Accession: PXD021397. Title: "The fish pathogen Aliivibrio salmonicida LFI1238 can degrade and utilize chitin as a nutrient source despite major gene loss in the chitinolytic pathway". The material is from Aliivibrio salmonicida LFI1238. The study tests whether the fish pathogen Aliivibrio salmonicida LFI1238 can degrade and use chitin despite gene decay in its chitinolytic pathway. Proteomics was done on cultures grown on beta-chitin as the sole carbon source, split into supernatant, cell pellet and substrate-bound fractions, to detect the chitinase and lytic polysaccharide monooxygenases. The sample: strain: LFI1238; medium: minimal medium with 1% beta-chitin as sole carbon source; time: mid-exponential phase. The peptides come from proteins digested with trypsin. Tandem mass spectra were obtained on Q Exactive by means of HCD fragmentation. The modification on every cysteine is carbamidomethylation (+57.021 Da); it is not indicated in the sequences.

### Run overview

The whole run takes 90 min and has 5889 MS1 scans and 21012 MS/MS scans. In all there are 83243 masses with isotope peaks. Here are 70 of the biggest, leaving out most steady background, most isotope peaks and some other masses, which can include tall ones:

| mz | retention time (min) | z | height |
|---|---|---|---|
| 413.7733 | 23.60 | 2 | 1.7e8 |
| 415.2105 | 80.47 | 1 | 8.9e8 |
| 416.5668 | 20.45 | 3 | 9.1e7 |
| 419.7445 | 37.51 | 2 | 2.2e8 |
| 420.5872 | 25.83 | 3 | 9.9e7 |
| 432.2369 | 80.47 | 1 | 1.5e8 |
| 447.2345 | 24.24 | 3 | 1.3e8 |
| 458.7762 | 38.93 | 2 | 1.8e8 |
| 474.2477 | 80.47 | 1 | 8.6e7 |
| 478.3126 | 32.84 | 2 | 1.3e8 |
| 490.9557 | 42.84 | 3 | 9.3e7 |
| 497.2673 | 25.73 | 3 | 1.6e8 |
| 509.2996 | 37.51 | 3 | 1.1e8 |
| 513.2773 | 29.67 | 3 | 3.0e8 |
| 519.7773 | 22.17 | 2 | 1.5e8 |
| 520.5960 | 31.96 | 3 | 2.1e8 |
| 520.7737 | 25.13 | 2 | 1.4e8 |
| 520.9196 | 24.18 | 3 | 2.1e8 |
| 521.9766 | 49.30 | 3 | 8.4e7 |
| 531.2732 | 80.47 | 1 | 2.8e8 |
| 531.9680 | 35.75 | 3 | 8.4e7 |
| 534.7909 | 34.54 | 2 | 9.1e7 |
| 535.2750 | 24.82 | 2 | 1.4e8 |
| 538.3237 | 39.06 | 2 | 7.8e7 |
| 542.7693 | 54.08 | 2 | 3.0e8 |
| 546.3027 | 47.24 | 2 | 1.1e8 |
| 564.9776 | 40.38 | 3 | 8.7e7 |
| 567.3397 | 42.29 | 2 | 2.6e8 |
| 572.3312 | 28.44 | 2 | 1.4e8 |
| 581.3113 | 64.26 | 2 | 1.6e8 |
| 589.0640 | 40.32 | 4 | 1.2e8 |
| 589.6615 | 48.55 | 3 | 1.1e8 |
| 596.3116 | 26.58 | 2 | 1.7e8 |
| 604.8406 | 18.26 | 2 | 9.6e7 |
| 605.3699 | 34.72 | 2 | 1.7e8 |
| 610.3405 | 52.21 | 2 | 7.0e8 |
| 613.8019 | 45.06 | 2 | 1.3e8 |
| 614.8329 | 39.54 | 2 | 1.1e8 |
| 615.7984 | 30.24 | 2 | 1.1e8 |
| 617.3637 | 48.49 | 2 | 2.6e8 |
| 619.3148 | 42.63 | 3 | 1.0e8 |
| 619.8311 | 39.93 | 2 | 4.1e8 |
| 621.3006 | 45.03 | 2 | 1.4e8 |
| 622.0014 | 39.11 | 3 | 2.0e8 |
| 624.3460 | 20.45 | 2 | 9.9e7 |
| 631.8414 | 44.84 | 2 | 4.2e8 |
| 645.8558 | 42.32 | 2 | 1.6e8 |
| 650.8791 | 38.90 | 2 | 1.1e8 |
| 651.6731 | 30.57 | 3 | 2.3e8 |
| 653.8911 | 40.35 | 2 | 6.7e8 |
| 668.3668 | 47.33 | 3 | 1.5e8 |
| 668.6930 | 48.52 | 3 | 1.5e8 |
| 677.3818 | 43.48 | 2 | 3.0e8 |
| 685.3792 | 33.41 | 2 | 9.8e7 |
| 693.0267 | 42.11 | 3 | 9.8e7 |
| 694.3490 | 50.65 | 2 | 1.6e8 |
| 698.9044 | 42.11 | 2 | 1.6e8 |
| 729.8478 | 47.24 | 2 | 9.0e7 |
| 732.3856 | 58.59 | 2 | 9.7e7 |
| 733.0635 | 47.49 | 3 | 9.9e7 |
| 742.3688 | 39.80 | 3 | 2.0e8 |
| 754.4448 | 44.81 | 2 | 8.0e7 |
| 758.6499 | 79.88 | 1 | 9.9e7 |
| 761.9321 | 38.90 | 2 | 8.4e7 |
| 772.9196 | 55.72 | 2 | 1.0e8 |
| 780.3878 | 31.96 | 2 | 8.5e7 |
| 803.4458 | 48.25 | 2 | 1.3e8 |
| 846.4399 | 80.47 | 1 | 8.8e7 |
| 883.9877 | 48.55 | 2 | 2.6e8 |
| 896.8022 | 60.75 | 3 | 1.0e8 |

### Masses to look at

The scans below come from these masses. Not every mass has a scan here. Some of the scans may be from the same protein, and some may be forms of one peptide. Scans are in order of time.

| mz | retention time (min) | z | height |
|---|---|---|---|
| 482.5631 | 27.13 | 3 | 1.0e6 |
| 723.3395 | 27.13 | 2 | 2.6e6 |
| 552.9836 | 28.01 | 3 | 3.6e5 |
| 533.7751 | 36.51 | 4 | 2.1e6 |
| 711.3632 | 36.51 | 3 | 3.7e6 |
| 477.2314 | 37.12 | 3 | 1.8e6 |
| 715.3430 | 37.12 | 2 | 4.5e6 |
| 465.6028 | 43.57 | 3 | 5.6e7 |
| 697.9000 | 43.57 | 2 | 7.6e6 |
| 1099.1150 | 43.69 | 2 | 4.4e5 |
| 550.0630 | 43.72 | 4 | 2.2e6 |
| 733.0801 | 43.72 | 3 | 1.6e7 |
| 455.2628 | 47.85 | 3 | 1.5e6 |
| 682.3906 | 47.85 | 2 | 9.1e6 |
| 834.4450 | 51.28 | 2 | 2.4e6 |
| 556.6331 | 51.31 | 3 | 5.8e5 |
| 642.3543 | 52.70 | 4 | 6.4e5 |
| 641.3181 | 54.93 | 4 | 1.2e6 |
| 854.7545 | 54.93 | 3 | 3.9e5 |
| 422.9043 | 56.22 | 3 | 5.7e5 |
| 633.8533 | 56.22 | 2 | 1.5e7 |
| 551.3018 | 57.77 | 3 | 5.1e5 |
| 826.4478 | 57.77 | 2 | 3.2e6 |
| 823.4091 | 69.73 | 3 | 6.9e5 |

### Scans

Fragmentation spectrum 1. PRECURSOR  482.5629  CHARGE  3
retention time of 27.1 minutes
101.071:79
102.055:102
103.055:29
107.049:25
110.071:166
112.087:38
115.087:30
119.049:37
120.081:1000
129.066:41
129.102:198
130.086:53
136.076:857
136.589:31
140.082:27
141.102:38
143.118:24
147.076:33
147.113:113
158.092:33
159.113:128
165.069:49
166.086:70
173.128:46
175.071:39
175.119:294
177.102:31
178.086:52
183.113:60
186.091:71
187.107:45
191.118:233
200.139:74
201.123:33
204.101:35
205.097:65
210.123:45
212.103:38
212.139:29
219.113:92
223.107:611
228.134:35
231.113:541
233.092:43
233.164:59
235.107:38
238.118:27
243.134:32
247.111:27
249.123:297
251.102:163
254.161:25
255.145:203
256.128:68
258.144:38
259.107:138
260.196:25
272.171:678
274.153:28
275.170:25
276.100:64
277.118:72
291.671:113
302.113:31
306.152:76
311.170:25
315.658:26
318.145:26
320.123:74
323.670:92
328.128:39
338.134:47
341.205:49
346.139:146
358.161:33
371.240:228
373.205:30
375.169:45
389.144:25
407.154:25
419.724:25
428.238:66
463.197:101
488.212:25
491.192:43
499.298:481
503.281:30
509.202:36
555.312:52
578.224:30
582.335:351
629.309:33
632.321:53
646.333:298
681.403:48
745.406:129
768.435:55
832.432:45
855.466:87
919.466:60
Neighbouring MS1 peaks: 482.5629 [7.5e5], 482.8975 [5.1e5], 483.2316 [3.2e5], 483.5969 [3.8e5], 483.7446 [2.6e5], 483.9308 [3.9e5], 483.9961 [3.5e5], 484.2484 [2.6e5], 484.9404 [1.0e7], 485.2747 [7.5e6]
Candidates, best first:
* EFSYSSVM(ox)QVPR 0.99
Peak annotations: y1 = 175.12, y2 = 272.17, y2^2 = 136.59, y3 = 371.24, y4 = 499.30, y5 = 646.33, y5^2 = 323.67, y6 = 745.41, y6^2 = 373.21, y7 = 832.43, y8 = 919.47, b2 = 277.12, y1-17 = 158.09, y2-18 = 254.16, y2-17 = 255.15, y5-64 = 582.34, y5-17 = 629.31, y5-64^2 = 291.67, y6-64 = 681.40, y6-64^2 = 341.21, y7-64 = 768.44, y8-64 = 855.47, b2-18 = 259.11, b3-18 = 346.14, b4-18 = 509.20, a1 = 102.06, a2 = 249.12, int SS-28 = 147.08, int SV-28 = 159.11, int SS = 175.07, int SV = 187.11, int QV-28 = 200.14, int SY-28 = 223.11, int QV = 228.13, int SY-18 = 233.09, int FS = 235.11, int VM(ox) = 247.11, int SY = 251.10, int M(ox)Q = 276.10, int SYS-18 = 320.12, int SYS = 338.13, int VM(ox)Q = 375.17, Q immonium = 101.07, R-17 immonium = 112.09, F immonium = 120.08, Y immonium = 136.08

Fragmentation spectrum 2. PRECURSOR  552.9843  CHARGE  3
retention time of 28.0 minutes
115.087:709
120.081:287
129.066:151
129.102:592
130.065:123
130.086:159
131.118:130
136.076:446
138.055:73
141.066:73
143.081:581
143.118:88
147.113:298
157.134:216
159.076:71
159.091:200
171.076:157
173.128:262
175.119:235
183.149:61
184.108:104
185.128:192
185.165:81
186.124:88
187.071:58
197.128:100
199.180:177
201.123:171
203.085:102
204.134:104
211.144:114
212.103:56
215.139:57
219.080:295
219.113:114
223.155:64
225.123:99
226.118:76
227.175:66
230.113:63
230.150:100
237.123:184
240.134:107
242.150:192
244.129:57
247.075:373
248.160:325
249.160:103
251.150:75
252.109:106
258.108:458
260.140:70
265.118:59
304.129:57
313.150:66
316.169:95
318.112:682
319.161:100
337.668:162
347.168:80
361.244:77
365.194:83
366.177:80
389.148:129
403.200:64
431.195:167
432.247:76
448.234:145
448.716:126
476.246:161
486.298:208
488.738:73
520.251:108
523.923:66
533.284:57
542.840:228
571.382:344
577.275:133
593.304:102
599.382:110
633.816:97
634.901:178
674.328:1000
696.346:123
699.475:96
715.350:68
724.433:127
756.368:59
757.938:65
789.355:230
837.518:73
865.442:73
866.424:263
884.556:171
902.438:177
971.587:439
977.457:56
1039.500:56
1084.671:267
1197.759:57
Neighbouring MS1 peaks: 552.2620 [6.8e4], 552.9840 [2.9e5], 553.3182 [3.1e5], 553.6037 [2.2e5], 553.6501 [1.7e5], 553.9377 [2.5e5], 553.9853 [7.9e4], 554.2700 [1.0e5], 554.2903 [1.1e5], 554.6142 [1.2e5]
Candidates, best first:
* AADMAIISGQKPLITK 0.99
Peak annotations: y1 = 147.11, y2 = 248.16, y3 = 361.24, y5 = 571.38, y6 = 699.48, y8 = 884.56, y9 = 971.59, y9^2 = 486.30, y10 = 1084.67, y10^2 = 542.84, y11 = 1197.76, y11^2 = 599.38, y12^2 = 634.90, y14^2 = 757.94, b2 = 143.08, b3 = 258.11, b4 = 389.15, y1-18 = 129.10, y1-17 = 130.09, y2-18 = 230.15, a2 = 115.09, a3 = 230.11, int MAI = 316.17, int ADM = 318.11, int DMAI = 431.20

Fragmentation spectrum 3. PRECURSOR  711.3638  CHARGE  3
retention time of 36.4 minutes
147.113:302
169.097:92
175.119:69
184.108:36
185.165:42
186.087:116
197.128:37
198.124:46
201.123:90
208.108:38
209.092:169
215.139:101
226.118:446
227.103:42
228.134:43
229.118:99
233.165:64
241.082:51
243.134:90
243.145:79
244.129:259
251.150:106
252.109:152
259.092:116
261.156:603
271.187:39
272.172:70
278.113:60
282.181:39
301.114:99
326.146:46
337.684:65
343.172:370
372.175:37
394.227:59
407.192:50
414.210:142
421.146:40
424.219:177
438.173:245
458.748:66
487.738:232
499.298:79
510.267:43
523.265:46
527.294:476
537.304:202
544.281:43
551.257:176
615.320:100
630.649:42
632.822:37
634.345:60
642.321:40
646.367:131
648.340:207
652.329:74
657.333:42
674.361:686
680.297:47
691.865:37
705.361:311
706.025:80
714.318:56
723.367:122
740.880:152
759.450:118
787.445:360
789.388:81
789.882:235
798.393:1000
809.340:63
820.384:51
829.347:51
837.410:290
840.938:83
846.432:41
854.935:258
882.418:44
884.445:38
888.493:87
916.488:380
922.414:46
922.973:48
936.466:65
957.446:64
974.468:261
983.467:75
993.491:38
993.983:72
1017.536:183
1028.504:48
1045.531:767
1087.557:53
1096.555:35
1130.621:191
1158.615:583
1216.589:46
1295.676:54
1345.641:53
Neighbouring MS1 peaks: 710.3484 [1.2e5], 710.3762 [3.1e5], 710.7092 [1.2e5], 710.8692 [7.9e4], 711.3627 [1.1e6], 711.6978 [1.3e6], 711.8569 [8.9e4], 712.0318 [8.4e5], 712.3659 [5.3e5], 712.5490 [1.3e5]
Candidates, best first:
* RADAIFIEELHNADLYNK 0.99
Peak annotations: y1 = 147.11, y2 = 261.16, y3 = 424.22, y4 = 537.30, y5 = 652.33, y6 = 723.37, y7 = 837.41, y8 = 974.47, y8^2 = 487.74, y9 = 1087.56, y9^2 = 544.28, y10 = 1216.59, y11 = 1345.64, b3 = 343.17, b4 = 414.21, b5 = 527.29, b6 = 674.36, b6^2 = 337.68, b7 = 787.45, b7^2 = 394.23, b8 = 916.49, b8^2 = 458.75, b9 = 1045.53, b9^2 = 523.27, b10 = 1158.62, b11 = 1295.68, b11^2 = 648.34, b12^2 = 705.36, b13^2 = 740.88, b14^2 = 798.39, b15^2 = 854.94, b16^2 = 936.47, b17^2 = 993.49, y2-18 = 243.15, y2-17 = 244.13, y3-17 = 407.19, y7-17 = 820.38, y8-17 = 957.45, b3-17 = 326.15, b5-17 = 510.27, b6-17 = 657.33, b9-17 = 1028.50, b14-18^2 = 789.39, b14-17^2 = 789.88, a5 = 499.30, a6 = 646.37, a7 = 759.45, a8 = 888.49, a9 = 1017.54, a10 = 1130.62, int NA = 186.09, int DL-28 = 201.12, int IE-28 = 215.14, int DL = 229.12, int EE-18 = 241.08, int IE = 243.13, int LH = 251.15, int HN = 252.11, int EE = 259.09, int YN = 278.11, int NAD = 301.11, int IEE = 372.18, int HNAD = 438.17

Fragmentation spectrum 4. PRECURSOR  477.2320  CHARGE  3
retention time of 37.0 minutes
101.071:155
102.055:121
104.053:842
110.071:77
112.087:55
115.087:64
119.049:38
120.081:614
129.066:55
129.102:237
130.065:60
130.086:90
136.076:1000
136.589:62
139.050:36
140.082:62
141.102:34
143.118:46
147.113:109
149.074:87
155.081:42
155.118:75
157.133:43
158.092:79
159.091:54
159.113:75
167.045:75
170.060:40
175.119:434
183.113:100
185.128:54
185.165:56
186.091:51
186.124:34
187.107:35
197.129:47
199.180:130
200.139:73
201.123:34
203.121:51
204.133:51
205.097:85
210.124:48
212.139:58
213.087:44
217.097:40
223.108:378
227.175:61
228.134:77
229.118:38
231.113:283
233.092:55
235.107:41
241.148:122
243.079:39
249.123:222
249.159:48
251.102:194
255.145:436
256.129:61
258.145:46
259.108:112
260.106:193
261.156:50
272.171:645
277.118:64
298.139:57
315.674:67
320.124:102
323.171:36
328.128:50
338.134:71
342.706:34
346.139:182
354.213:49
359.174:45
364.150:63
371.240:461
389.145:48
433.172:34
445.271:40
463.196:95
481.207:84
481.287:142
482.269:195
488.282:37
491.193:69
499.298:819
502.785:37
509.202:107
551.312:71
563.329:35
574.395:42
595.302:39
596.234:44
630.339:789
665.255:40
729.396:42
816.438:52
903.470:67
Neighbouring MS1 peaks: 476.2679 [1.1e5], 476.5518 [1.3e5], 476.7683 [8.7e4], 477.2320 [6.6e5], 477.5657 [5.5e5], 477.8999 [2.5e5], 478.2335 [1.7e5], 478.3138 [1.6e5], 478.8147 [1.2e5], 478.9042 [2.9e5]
Compared with scan 1, the neutral mass is about 15.99 Da lighter. Shared peaks include that scan's b2, y1, y2, y2^2, y3 and y4. Moved by the same mass, divided by the ion's charge: that scan's y5 to 630.34, y5^2 to 315.67, y7 to 816.44, y8 to 903.47.
Candidates, best first:
* EFSYSSVMQVPR 0.99
Peak annotations: y1 = 175.12, y2 = 272.17, y2^2 = 136.59, y3 = 371.24, y3^2 = 186.12, y4 = 499.30, y5 = 630.34, y5^2 = 315.67, y7 = 816.44, y8 = 903.47, b2 = 277.12, b3 = 364.15, y1-17 = 158.09, y2-17 = 255.15, y3-17 = 354.21, y4-18 = 481.29, y4-17 = 482.27, b2-18 = 259.11, b3-18 = 346.14, b4-18 = 509.20, b5-18 = 596.23, a1 = 102.06, a2 = 249.12, int SV-28 = 159.11, int SV = 187.11, int VP = 197.13, int QV-28 = 200.14, int FS-18 = 217.10, int SY-28 = 223.11, int QV = 228.13, int SY-18 = 233.09, int FS = 235.11, int SY = 251.10, int MQ = 260.11, int SYS-18 = 320.12, int SYS = 338.13, int VMQ = 359.17, Q immonium = 101.07, M immonium = 104.05, R-17 immonium = 112.09, F immonium = 120.08, Y immonium = 136.08

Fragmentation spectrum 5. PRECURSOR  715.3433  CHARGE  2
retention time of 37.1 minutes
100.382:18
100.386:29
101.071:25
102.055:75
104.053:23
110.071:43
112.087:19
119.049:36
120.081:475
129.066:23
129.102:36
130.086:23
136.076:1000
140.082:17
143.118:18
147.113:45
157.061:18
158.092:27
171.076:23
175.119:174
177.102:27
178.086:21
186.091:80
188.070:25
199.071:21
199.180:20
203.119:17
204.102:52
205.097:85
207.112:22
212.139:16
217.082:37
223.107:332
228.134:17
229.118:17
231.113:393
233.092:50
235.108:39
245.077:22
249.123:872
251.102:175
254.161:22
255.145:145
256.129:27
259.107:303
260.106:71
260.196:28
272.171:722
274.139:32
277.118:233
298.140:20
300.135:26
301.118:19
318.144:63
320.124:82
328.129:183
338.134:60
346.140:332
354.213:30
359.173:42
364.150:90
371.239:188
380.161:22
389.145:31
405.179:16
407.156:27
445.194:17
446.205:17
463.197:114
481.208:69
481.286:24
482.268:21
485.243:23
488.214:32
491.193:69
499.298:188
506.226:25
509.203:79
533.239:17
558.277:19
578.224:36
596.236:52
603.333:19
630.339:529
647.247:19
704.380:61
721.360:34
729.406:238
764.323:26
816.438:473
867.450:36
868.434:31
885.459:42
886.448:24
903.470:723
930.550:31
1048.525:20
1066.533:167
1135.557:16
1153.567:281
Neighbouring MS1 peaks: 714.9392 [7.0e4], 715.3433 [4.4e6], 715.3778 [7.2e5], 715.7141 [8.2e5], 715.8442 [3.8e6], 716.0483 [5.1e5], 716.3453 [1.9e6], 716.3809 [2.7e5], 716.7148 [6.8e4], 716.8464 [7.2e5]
Same neutral mass as scan 4, in a different charge state and at about the same time. Recurring here: scan 4's b3, y1, y2, y3, y4, y5, y7 and y8.
Candidates, best first:
* EFSYSSVMQVPR 0.99
Peak annotations: y1 = 175.12, y2 = 272.17, y3 = 371.24, y4 = 499.30, y5 = 630.34, y6 = 729.41, y7 = 816.44, y8 = 903.47, y9 = 1066.53, y10 = 1153.57, b2 = 277.12, b3 = 364.15, y1-17 = 158.09, y2-18 = 254.16, y2-17 = 255.15, y3-17 = 354.21, y4-18 = 481.29, y4-17 = 482.27, y8-18 = 885.46, y8-17 = 886.45, y9-18 = 1048.53, y10-18 = 1135.56, b2-18 = 259.11, b3-18 = 346.14, b4-18 = 509.20, b5-18 = 596.24, a1 = 102.06, a2 = 249.12, int FS-28 = 207.11, int SY-28 = 223.11, int QV = 228.13, int SY-18 = 233.09, int FS = 235.11, int SY = 251.10, int SSV-18 = 256.13, int MQ = 260.11, int SSV = 274.14, int SYS-18 = 320.12, int SYS = 338.13, int VMQ = 359.17, int SSVM = 405.18, int SVMQ = 446.21, Q immonium = 101.07, M immonium = 104.05, R-17 immonium = 112.09, F immonium = 120.08, Y immonium = 136.08
Further peaks fit a co-eluting peptide: IVHGGEQFTSSALITDEVLK [z=3] - y1 = 147.11, y2 = 260.20, y5 = 603.33, y6 = 704.38, b7 = 721.36, b8 = 868.43, y8 = 930.55

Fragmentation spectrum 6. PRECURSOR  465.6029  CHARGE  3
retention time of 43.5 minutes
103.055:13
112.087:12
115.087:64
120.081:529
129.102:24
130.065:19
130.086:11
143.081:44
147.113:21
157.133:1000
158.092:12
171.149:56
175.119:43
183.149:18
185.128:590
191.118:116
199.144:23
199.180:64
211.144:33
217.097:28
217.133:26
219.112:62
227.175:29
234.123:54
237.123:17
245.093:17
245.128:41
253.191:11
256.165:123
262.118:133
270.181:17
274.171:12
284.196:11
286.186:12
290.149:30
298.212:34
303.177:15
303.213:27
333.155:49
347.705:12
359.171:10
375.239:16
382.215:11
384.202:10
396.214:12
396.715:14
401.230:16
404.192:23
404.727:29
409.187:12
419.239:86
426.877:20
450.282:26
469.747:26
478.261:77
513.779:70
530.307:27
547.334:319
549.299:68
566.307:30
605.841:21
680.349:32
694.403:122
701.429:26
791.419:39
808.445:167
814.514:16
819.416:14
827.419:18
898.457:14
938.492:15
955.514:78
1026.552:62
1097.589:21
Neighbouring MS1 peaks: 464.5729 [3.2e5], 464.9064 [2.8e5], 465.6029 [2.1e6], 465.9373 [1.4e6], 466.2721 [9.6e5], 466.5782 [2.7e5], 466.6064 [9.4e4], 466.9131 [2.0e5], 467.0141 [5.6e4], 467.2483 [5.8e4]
Candidates, best first:
* ALLAAFNFPFRK 0.99
Peak annotations: y1 = 147.11, y2 = 303.21, y3 = 450.28, y4 = 547.33, y4^2 = 274.17, y5 = 694.40, y5^2 = 347.71, y6 = 808.45, y6^2 = 404.73, y7 = 955.51, y7^2 = 478.26, y8 = 1026.55, y8^2 = 513.78, y9 = 1097.59, y9^2 = 549.30, y10^2 = 605.84, b2 = 185.13, b3 = 298.21, y1-18 = 129.10, y1-17 = 130.09, y2-17 = 286.19, y3-17^2 = 217.13, y4-17 = 530.31, y6-17 = 791.42, y6-17^2 = 396.21, y7-17 = 938.49, y7-17^2 = 469.75, a2 = 157.13, int AA-28 = 115.09, int AA = 143.08, int AF-28 = 191.12, int LL-28 = 199.18, int AF = 219.11, int LL = 227.18, int FN-28 = 234.12, int FP = 245.13, int LAA = 256.17, int FN = 262.12, int AAF = 290.15, int AFN = 333.16, int NFP = 359.17, int PFR = 401.23, int AAFN = 404.19, int FNF = 409.19, R-17 immonium = 112.09, F immonium = 120.08

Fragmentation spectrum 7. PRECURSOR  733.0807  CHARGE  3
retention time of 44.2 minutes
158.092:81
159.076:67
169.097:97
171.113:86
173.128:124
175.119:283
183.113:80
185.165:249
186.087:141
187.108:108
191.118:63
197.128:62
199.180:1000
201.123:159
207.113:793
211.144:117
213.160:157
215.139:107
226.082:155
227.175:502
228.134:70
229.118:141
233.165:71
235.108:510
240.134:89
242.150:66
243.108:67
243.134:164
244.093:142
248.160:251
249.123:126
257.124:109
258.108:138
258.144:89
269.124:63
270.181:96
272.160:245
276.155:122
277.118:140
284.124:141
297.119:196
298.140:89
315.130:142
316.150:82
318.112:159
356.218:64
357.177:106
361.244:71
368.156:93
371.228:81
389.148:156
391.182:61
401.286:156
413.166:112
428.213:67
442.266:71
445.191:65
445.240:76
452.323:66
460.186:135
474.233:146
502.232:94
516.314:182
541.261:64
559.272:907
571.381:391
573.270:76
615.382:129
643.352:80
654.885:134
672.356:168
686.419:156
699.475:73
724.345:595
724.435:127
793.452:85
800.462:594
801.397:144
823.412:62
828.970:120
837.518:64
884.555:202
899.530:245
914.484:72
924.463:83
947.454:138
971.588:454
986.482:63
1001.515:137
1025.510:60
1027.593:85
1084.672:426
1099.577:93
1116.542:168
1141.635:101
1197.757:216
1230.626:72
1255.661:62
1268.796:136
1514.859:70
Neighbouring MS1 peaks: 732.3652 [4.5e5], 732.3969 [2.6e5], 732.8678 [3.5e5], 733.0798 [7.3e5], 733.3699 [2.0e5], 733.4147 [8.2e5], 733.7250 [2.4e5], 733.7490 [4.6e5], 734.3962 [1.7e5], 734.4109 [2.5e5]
Relative to scan 2, the neutral mass is about 540.29 Da heavier. The peaks in common include scan 2's y2, y3, y5, y6, y8, y9, y10 and y11.
Candidates, best first:
* LLENAAADMAIISGQKPLITK 0.99
Peak annotations: y2 = 248.16, y3 = 361.24, y5 = 571.38, y6 = 699.48, y8 = 884.56, y9 = 971.59, y10 = 1084.67, y11 = 1197.76, y12 = 1268.80, y14 = 1514.86, y15^2 = 793.45, y16^2 = 828.97, b2 = 227.18, b3 = 356.22, a2 = 199.18, int ISG-18 = 240.13, int NAA = 257.12, int AAD = 258.11, int ISG = 258.14, int ENA-18 = 297.12, int ENA = 315.13, int ADM = 318.11, int LEN = 357.18, int IISG = 371.23, int AADM = 389.15, int LENA = 428.21, int KPLI = 452.32
Further peaks fit a co-eluting peptide: SFIDSLEIPADEK [z=2] - b2 = 235.11, y2 = 276.16, y3 = 391.18, y5 = 559.27, y6 = 672.36, y7 = 801.40, y8 = 914.48, y9 = 1001.52, y10 = 1116.54

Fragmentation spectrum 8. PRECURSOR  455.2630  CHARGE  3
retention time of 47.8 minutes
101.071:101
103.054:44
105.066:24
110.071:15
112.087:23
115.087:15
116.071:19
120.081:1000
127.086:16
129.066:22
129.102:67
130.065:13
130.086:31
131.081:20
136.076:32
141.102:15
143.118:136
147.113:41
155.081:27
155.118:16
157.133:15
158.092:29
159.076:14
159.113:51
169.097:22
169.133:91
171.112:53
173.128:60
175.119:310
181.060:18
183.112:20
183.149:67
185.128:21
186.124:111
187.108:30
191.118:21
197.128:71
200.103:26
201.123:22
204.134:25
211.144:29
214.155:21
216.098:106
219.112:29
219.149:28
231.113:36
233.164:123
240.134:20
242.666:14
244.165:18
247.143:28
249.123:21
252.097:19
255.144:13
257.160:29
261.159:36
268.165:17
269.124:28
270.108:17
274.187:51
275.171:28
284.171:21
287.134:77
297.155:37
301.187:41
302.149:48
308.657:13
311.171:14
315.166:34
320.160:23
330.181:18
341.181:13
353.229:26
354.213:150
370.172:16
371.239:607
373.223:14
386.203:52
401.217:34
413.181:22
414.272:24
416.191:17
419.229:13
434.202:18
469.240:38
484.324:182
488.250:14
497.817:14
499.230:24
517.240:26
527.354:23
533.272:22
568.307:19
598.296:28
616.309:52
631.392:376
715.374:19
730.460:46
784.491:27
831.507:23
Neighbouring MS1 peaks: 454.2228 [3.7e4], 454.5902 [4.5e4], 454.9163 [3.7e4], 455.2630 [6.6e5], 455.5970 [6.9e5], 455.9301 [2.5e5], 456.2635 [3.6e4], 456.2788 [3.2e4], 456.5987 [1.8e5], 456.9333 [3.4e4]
Candidates, best first:
* VSQAFTVFLPVR 0.99
Peak annotations: y1 = 175.12, y2 = 274.19, y3 = 371.24, y3^2 = 186.12, y4 = 484.32, y4^2 = 242.67, y5 = 631.39, y6 = 730.46, y7 = 831.51, b2 = 187.11, b3 = 315.17, b4 = 386.20, b5 = 533.27, y1-17 = 158.09, y2-17 = 257.16, y3-18 = 353.23, y3-17 = 354.21, b2-18 = 169.10, b3-18 = 297.16, b6-18 = 616.31, b7-18 = 715.37, a2 = 159.11, int PV-28 = 169.13, int TV-28 = 173.13, int TV-18 = 183.11, int LP-28 = 183.15, int AF-28 = 191.12, int PV = 197.13, int QA = 200.10, int TV = 201.12, int LP = 211.14, int SQ = 216.10, int AF = 219.11, int VF-28 = 219.15, int FT-18 = 231.11, int FL-28 = 233.16, int VF = 247.14, int FT = 249.12, int FL = 261.16, int SQA-18 = 269.12, int SQA = 287.13, int AFT-18 = 302.15, int AFT = 320.16, int AFTV = 419.23, int SQAF = 434.20, Q immonium = 101.07, R-17 immonium = 112.09, F immonium = 120.08

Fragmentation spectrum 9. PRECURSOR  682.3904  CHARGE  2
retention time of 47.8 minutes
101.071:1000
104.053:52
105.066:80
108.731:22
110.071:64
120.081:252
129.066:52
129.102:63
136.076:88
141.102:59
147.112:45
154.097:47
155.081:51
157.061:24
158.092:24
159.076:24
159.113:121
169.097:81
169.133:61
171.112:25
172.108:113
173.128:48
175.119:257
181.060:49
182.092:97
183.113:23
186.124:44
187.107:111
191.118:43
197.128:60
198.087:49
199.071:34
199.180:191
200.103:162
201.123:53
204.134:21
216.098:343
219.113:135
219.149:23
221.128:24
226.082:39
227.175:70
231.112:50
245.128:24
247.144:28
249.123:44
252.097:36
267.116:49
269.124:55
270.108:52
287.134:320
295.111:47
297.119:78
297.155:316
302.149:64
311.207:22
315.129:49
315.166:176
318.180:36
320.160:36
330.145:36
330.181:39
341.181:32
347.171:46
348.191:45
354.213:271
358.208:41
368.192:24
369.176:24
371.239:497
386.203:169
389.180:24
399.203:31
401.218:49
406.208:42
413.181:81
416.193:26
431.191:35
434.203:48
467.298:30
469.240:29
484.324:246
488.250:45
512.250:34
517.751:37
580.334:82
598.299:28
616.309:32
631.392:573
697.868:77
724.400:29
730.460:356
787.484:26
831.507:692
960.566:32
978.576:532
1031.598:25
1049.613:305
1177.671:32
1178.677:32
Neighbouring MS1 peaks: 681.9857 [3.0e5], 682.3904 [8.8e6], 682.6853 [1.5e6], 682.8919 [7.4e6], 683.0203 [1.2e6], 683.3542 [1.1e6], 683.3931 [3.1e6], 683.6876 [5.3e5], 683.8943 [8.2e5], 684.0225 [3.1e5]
Same neutral mass as scan 8, in a different charge state and at about the same time. The peaks in common include that scan's b3, b4, y1, y3, y4, y5, y6 and y7.
Candidates, best first:
* VSQAFTVFLPVR 0.99
Peak annotations: y1 = 175.12, y3 = 371.24, y4 = 484.32, y5 = 631.39, y6 = 730.46, y7 = 831.51, y8 = 978.58, y9 = 1049.61, y10 = 1177.67, b2 = 187.11, b3 = 315.17, b4 = 386.20, y1-17 = 158.09, y3-17 = 354.21, y4-17 = 467.30, y8-18 = 960.57, y9-18 = 1031.60, y10-18^2 = 580.33, b2-18 = 169.10, b3-18 = 297.16, b4-18 = 368.19, b4-17 = 369.18, b6-18 = 616.31, a2 = 159.11, a4 = 358.21, int PV-28 = 169.13, int QA-28 = 172.11, int TV-28 = 173.13, int TV-18 = 183.11, int AF-28 = 191.12, int PV = 197.13, int SQ-18 = 198.09, int QA = 200.10, int TV = 201.12, int SQ = 216.10, int AF = 219.11, int VF-28 = 219.15, int FT-28 = 221.13, int FT-18 = 231.11, int VF = 247.14, int FT = 249.12, int SQA-18 = 269.12, int SQA = 287.13, int AFT-18 = 302.15, int AFT = 320.16, int FTV-18 = 330.18, int QAF = 347.17, int FTV = 348.19, int SQAF = 434.20, Q immonium = 101.07, F immonium = 120.08, y10+i = 1178.68

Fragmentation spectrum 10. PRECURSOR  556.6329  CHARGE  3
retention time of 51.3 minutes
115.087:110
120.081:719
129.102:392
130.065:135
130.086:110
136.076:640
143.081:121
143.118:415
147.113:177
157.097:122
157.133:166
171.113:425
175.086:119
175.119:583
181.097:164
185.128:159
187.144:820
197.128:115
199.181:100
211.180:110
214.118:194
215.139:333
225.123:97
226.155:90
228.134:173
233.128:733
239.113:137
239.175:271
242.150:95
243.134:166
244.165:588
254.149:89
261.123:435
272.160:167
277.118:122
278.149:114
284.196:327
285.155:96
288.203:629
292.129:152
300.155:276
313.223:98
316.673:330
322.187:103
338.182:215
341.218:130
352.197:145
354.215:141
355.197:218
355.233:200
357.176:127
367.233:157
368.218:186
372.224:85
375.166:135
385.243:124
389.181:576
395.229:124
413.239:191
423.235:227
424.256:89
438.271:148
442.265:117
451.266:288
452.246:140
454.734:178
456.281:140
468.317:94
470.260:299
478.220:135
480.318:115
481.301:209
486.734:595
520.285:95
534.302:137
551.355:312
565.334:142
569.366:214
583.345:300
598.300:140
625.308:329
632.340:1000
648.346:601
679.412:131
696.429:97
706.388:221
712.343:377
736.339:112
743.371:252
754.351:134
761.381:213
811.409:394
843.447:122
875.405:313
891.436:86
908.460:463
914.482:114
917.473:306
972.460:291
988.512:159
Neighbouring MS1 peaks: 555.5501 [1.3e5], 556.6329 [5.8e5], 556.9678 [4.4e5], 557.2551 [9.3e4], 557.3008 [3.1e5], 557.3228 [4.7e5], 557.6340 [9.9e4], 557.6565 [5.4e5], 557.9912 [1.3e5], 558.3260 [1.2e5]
Candidates, best first:
* IGLELGLPYNM(ox)LYR 0.99
Peak annotations: y1 = 175.12, y2 = 338.18, y3 = 451.27, y4 = 598.30, y5 = 712.34, y6 = 875.41, y7 = 972.46, y7^2 = 486.73, b2 = 171.11, b3 = 284.20, b4 = 413.24, b6 = 583.35, b7 = 696.43, y4-64 = 534.30, y5-64 = 648.35, y6-64 = 811.41, y7-64 = 908.46, y7-64^2 = 454.73, y7-17^2 = 478.22, b4-18 = 395.23, b6-18 = 565.33, a2 = 143.12, int GLE = 300.16, int PYN = 375.17, Y immonium = 136.08
Further peaks fit a co-eluting peptide: TLGILAIAGVEPYQPK [z=3] - y1 = 147.11, b2 = 215.14, y2 = 244.17, b3 = 272.16, y3 = 372.22, b4 = 385.24, b6 = 569.37, y5 = 632.34, y6 = 761.38, y8 = 917.47, y9 = 988.51

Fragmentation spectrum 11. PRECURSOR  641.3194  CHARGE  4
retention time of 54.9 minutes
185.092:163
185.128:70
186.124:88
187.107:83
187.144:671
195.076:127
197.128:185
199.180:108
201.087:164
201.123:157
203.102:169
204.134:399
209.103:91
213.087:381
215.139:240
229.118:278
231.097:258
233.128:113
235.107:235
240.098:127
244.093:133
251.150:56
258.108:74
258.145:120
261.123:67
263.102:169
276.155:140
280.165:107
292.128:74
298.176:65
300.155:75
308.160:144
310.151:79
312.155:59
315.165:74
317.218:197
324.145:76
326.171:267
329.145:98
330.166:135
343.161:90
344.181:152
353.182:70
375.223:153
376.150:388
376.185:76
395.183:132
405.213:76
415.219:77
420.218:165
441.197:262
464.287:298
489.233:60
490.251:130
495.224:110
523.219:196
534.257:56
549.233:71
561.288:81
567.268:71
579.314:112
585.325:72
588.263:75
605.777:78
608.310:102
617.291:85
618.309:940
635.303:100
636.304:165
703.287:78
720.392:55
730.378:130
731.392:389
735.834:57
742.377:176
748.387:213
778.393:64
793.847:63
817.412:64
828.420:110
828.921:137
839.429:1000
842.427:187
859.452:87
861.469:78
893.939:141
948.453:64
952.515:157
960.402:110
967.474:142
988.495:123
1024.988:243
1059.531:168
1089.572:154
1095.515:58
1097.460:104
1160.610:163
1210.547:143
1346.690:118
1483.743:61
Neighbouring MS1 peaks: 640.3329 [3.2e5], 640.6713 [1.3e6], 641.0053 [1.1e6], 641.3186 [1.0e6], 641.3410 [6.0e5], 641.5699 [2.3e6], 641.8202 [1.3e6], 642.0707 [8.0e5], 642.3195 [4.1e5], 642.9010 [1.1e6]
Candidates, best first:
* AVETIDFMTAHWAHLPYDFLGK 0.99
Peak annotations: y2 = 204.13, y3 = 317.22, y4 = 464.29, y5 = 579.31, y6 = 742.38, y7 = 839.43, y7^2 = 420.22, y8 = 952.52, y9 = 1089.57, y10 = 1160.61, y11 = 1346.69, y12 = 1483.74, y14^2 = 828.42, y15^2 = 893.94, y16^2 = 967.47, y17^2 = 1024.99, b3 = 300.16, y2-18 = 186.12, y2-17 = 187.11, int TAH = 310.15, int VET-18 = 312.16, int ETI-18 = 326.17, int VET = 330.17, int ETI = 344.18, int PYD = 376.15, int IDF = 376.19, int AHW = 395.18, int LPYD = 489.23, int PYDF = 523.22, int PYDFL = 636.30, y14^2+i = 828.92

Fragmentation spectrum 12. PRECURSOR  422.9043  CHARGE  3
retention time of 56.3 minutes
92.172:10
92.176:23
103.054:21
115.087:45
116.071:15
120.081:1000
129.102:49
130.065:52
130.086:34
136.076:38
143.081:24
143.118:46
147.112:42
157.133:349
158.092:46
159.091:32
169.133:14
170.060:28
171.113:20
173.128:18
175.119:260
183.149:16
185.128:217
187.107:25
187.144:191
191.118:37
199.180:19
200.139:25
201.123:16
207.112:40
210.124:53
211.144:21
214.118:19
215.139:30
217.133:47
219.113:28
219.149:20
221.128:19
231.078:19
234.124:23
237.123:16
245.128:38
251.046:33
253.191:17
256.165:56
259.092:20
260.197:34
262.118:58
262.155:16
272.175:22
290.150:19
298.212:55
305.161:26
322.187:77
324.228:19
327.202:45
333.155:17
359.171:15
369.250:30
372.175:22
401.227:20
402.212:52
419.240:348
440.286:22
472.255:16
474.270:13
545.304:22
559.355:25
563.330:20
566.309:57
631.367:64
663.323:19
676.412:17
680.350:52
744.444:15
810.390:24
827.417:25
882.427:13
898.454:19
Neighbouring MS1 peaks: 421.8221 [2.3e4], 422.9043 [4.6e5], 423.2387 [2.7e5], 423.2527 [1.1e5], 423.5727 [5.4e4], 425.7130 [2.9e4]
Against scan 6, this peptide measures about 128.10 Da lighter. The peaks in common include that scan's b2 and b3. Shifted by that mass, divided by the ion's charge: that scan's y2 to 175.12 (y1 here), y3 to 322.19 (y2 here), y4 to 419.24 (y3 here), y4^2 to 210.12 (y3^2 here), y5 to 566.31 (y4 here).
Candidates, best first:
* ALLAAFNFPFR 0.99
Peak annotations: y1 = 175.12, y2 = 322.19, y3 = 419.24, y3^2 = 210.12, y4 = 566.31, y5 = 680.35, y6 = 827.42, y7 = 898.45, b2 = 185.13, b3 = 298.21, b4 = 369.25, b5 = 440.29, y1-17 = 158.09, y2-17 = 305.16, y3-18 = 401.23, y3-17 = 402.21, y5-17 = 663.32, y6-17 = 810.39, a2 = 157.13, int AA-28 = 115.09, int AA = 143.08, int AF-28 = 191.12, int FP-28 = 217.13, int AF = 219.11, int FN-28 = 234.12, int FP = 245.13, int LAA = 256.17, int FN = 262.12, int AAF = 290.15, int AFN = 333.16, int NFP = 359.17, F immonium = 120.08

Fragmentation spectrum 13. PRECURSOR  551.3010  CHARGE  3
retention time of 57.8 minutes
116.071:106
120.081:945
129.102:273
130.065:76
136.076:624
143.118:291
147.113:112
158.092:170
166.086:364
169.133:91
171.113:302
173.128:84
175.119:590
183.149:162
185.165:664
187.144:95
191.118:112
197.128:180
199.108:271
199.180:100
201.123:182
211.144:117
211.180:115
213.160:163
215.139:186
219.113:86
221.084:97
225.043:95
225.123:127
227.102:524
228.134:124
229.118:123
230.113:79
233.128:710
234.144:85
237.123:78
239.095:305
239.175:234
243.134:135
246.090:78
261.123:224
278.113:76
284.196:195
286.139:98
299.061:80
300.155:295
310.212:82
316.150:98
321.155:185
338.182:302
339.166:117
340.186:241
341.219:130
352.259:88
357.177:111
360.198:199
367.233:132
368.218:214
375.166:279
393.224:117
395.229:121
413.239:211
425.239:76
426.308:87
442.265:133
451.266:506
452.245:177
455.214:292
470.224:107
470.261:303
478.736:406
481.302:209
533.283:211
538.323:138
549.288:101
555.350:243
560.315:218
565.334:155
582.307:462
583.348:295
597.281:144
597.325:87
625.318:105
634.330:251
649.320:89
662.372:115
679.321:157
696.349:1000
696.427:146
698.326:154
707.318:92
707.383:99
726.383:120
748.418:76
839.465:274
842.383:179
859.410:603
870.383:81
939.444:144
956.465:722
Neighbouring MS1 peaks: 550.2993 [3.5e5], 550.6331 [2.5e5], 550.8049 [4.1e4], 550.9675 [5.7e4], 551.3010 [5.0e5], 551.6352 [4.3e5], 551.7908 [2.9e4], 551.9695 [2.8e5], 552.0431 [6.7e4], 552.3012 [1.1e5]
Compared with scan 10, the neutral mass is about 16.00 Da lighter. Shared peaks include that scan's b2, b3, b4, b6, b7, y1, y2 and y3. Shifted by that mass, divided by the ion's charge: that scan's y4 to 582.31, y5 to 696.35, y6 to 859.41, y7 to 956.47, y7^2 to 478.74.
Candidates, best first:
* IGLELGLPYNMLYR 0.99
Peak annotations: y1 = 175.12, y2 = 338.18, y3 = 451.27, y4 = 582.31, y5 = 696.35, y6 = 859.41, y7 = 956.47, y7^2 = 478.74, b2 = 171.11, b3 = 284.20, b4 = 413.24, b6 = 583.35, b7 = 696.43, y1-17 = 158.09, y2-17 = 321.16, y5-17 = 679.32, y6-17 = 842.38, y7-17 = 939.44, y7-17^2 = 470.22, b4-18 = 395.23, b6-18 = 565.33, a2 = 143.12, a6 = 555.35, int GLE = 300.16, int PYN = 375.17, Y immonium = 136.08

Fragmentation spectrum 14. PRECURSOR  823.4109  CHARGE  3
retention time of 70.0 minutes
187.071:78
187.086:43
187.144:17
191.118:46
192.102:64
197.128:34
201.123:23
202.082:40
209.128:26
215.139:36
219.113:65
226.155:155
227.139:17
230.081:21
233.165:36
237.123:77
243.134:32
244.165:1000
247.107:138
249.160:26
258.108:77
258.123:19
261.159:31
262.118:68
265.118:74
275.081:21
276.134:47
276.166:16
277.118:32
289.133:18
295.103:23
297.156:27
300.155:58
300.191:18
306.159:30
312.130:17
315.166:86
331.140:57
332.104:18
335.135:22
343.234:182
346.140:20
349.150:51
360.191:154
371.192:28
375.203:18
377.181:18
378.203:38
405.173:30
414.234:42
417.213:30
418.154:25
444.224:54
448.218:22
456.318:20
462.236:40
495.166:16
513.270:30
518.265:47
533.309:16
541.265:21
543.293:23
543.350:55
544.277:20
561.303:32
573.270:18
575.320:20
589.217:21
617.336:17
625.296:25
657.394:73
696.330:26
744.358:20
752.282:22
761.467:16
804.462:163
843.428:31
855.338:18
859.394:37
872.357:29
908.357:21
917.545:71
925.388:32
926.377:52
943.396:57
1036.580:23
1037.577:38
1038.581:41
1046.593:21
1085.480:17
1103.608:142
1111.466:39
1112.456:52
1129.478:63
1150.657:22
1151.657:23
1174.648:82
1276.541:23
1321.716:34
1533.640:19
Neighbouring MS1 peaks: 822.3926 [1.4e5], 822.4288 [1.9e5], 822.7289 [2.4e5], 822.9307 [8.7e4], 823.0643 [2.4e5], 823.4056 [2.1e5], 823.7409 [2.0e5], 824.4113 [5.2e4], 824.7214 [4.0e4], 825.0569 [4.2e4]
Candidates, best first: no reliable match

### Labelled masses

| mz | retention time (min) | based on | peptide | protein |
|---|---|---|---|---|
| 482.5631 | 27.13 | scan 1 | EFSYSSVM(ox)QVPR | rplE |
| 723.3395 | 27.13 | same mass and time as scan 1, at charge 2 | EFSYSSVM(ox)QVPR | rplE |
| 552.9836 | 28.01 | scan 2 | AADMAIISGQKPLITK | rplE |
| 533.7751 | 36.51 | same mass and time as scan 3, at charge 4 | RADAIFIEELHNADLYNK | guaA |
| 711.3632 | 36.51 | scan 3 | RADAIFIEELHNADLYNK | guaA |
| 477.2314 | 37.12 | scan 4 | EFSYSSVMQVPR | rplE |
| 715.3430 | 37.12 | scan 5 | EFSYSSVMQVPR | rplE |
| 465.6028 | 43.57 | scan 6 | ALLAAFNFPFRK | rplE |
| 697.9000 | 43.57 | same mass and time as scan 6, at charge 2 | ALLAAFNFPFRK | rplE |
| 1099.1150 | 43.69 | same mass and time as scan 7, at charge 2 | LLENAAADMAIISGQKPLITK | rplE |
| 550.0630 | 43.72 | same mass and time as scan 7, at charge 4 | LLENAAADMAIISGQKPLITK | rplE |
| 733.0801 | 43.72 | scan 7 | LLENAAADMAIISGQKPLITK | rplE |
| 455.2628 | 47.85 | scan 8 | VSQAFTVFLPVR | guaA |
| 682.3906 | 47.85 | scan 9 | VSQAFTVFLPVR | guaA |
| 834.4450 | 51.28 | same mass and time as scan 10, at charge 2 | IGLELGLPYNM(ox)LYR | guaA |
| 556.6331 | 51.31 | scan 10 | IGLELGLPYNM(ox)LYR | guaA |
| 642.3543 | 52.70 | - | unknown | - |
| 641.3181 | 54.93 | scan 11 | AVETIDFMTAHWAHLPYDFLGK | guaA |
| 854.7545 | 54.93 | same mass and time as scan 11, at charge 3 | AVETIDFMTAHWAHLPYDFLGK | guaA |
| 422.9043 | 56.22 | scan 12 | ALLAAFNFPFR | rplE |
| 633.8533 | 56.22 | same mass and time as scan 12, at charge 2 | ALLAAFNFPFR | rplE |
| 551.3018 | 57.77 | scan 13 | IGLELGLPYNMLYR | guaA |
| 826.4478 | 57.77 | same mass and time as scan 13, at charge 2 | IGLELGLPYNMLYR | guaA |
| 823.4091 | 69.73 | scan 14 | unknown | - |

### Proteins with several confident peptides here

- Scans 1, 2, 4, 5, 6, 7 and 12: 5 peptides of Large ribosomal subunit protein uL5 (rplE, B6EPT7). These scans cover residues 19-30, 49-69 and 168-179 of its 179 residues.
- Scans 3, 8, 9, 10, 11 and 13: 4 peptides of GMP synthase [glutamine-hydrolyzing] (guaA, B6EGZ6). These scans cover residues 379-392, 418-447 and 466-487 of its 517 residues.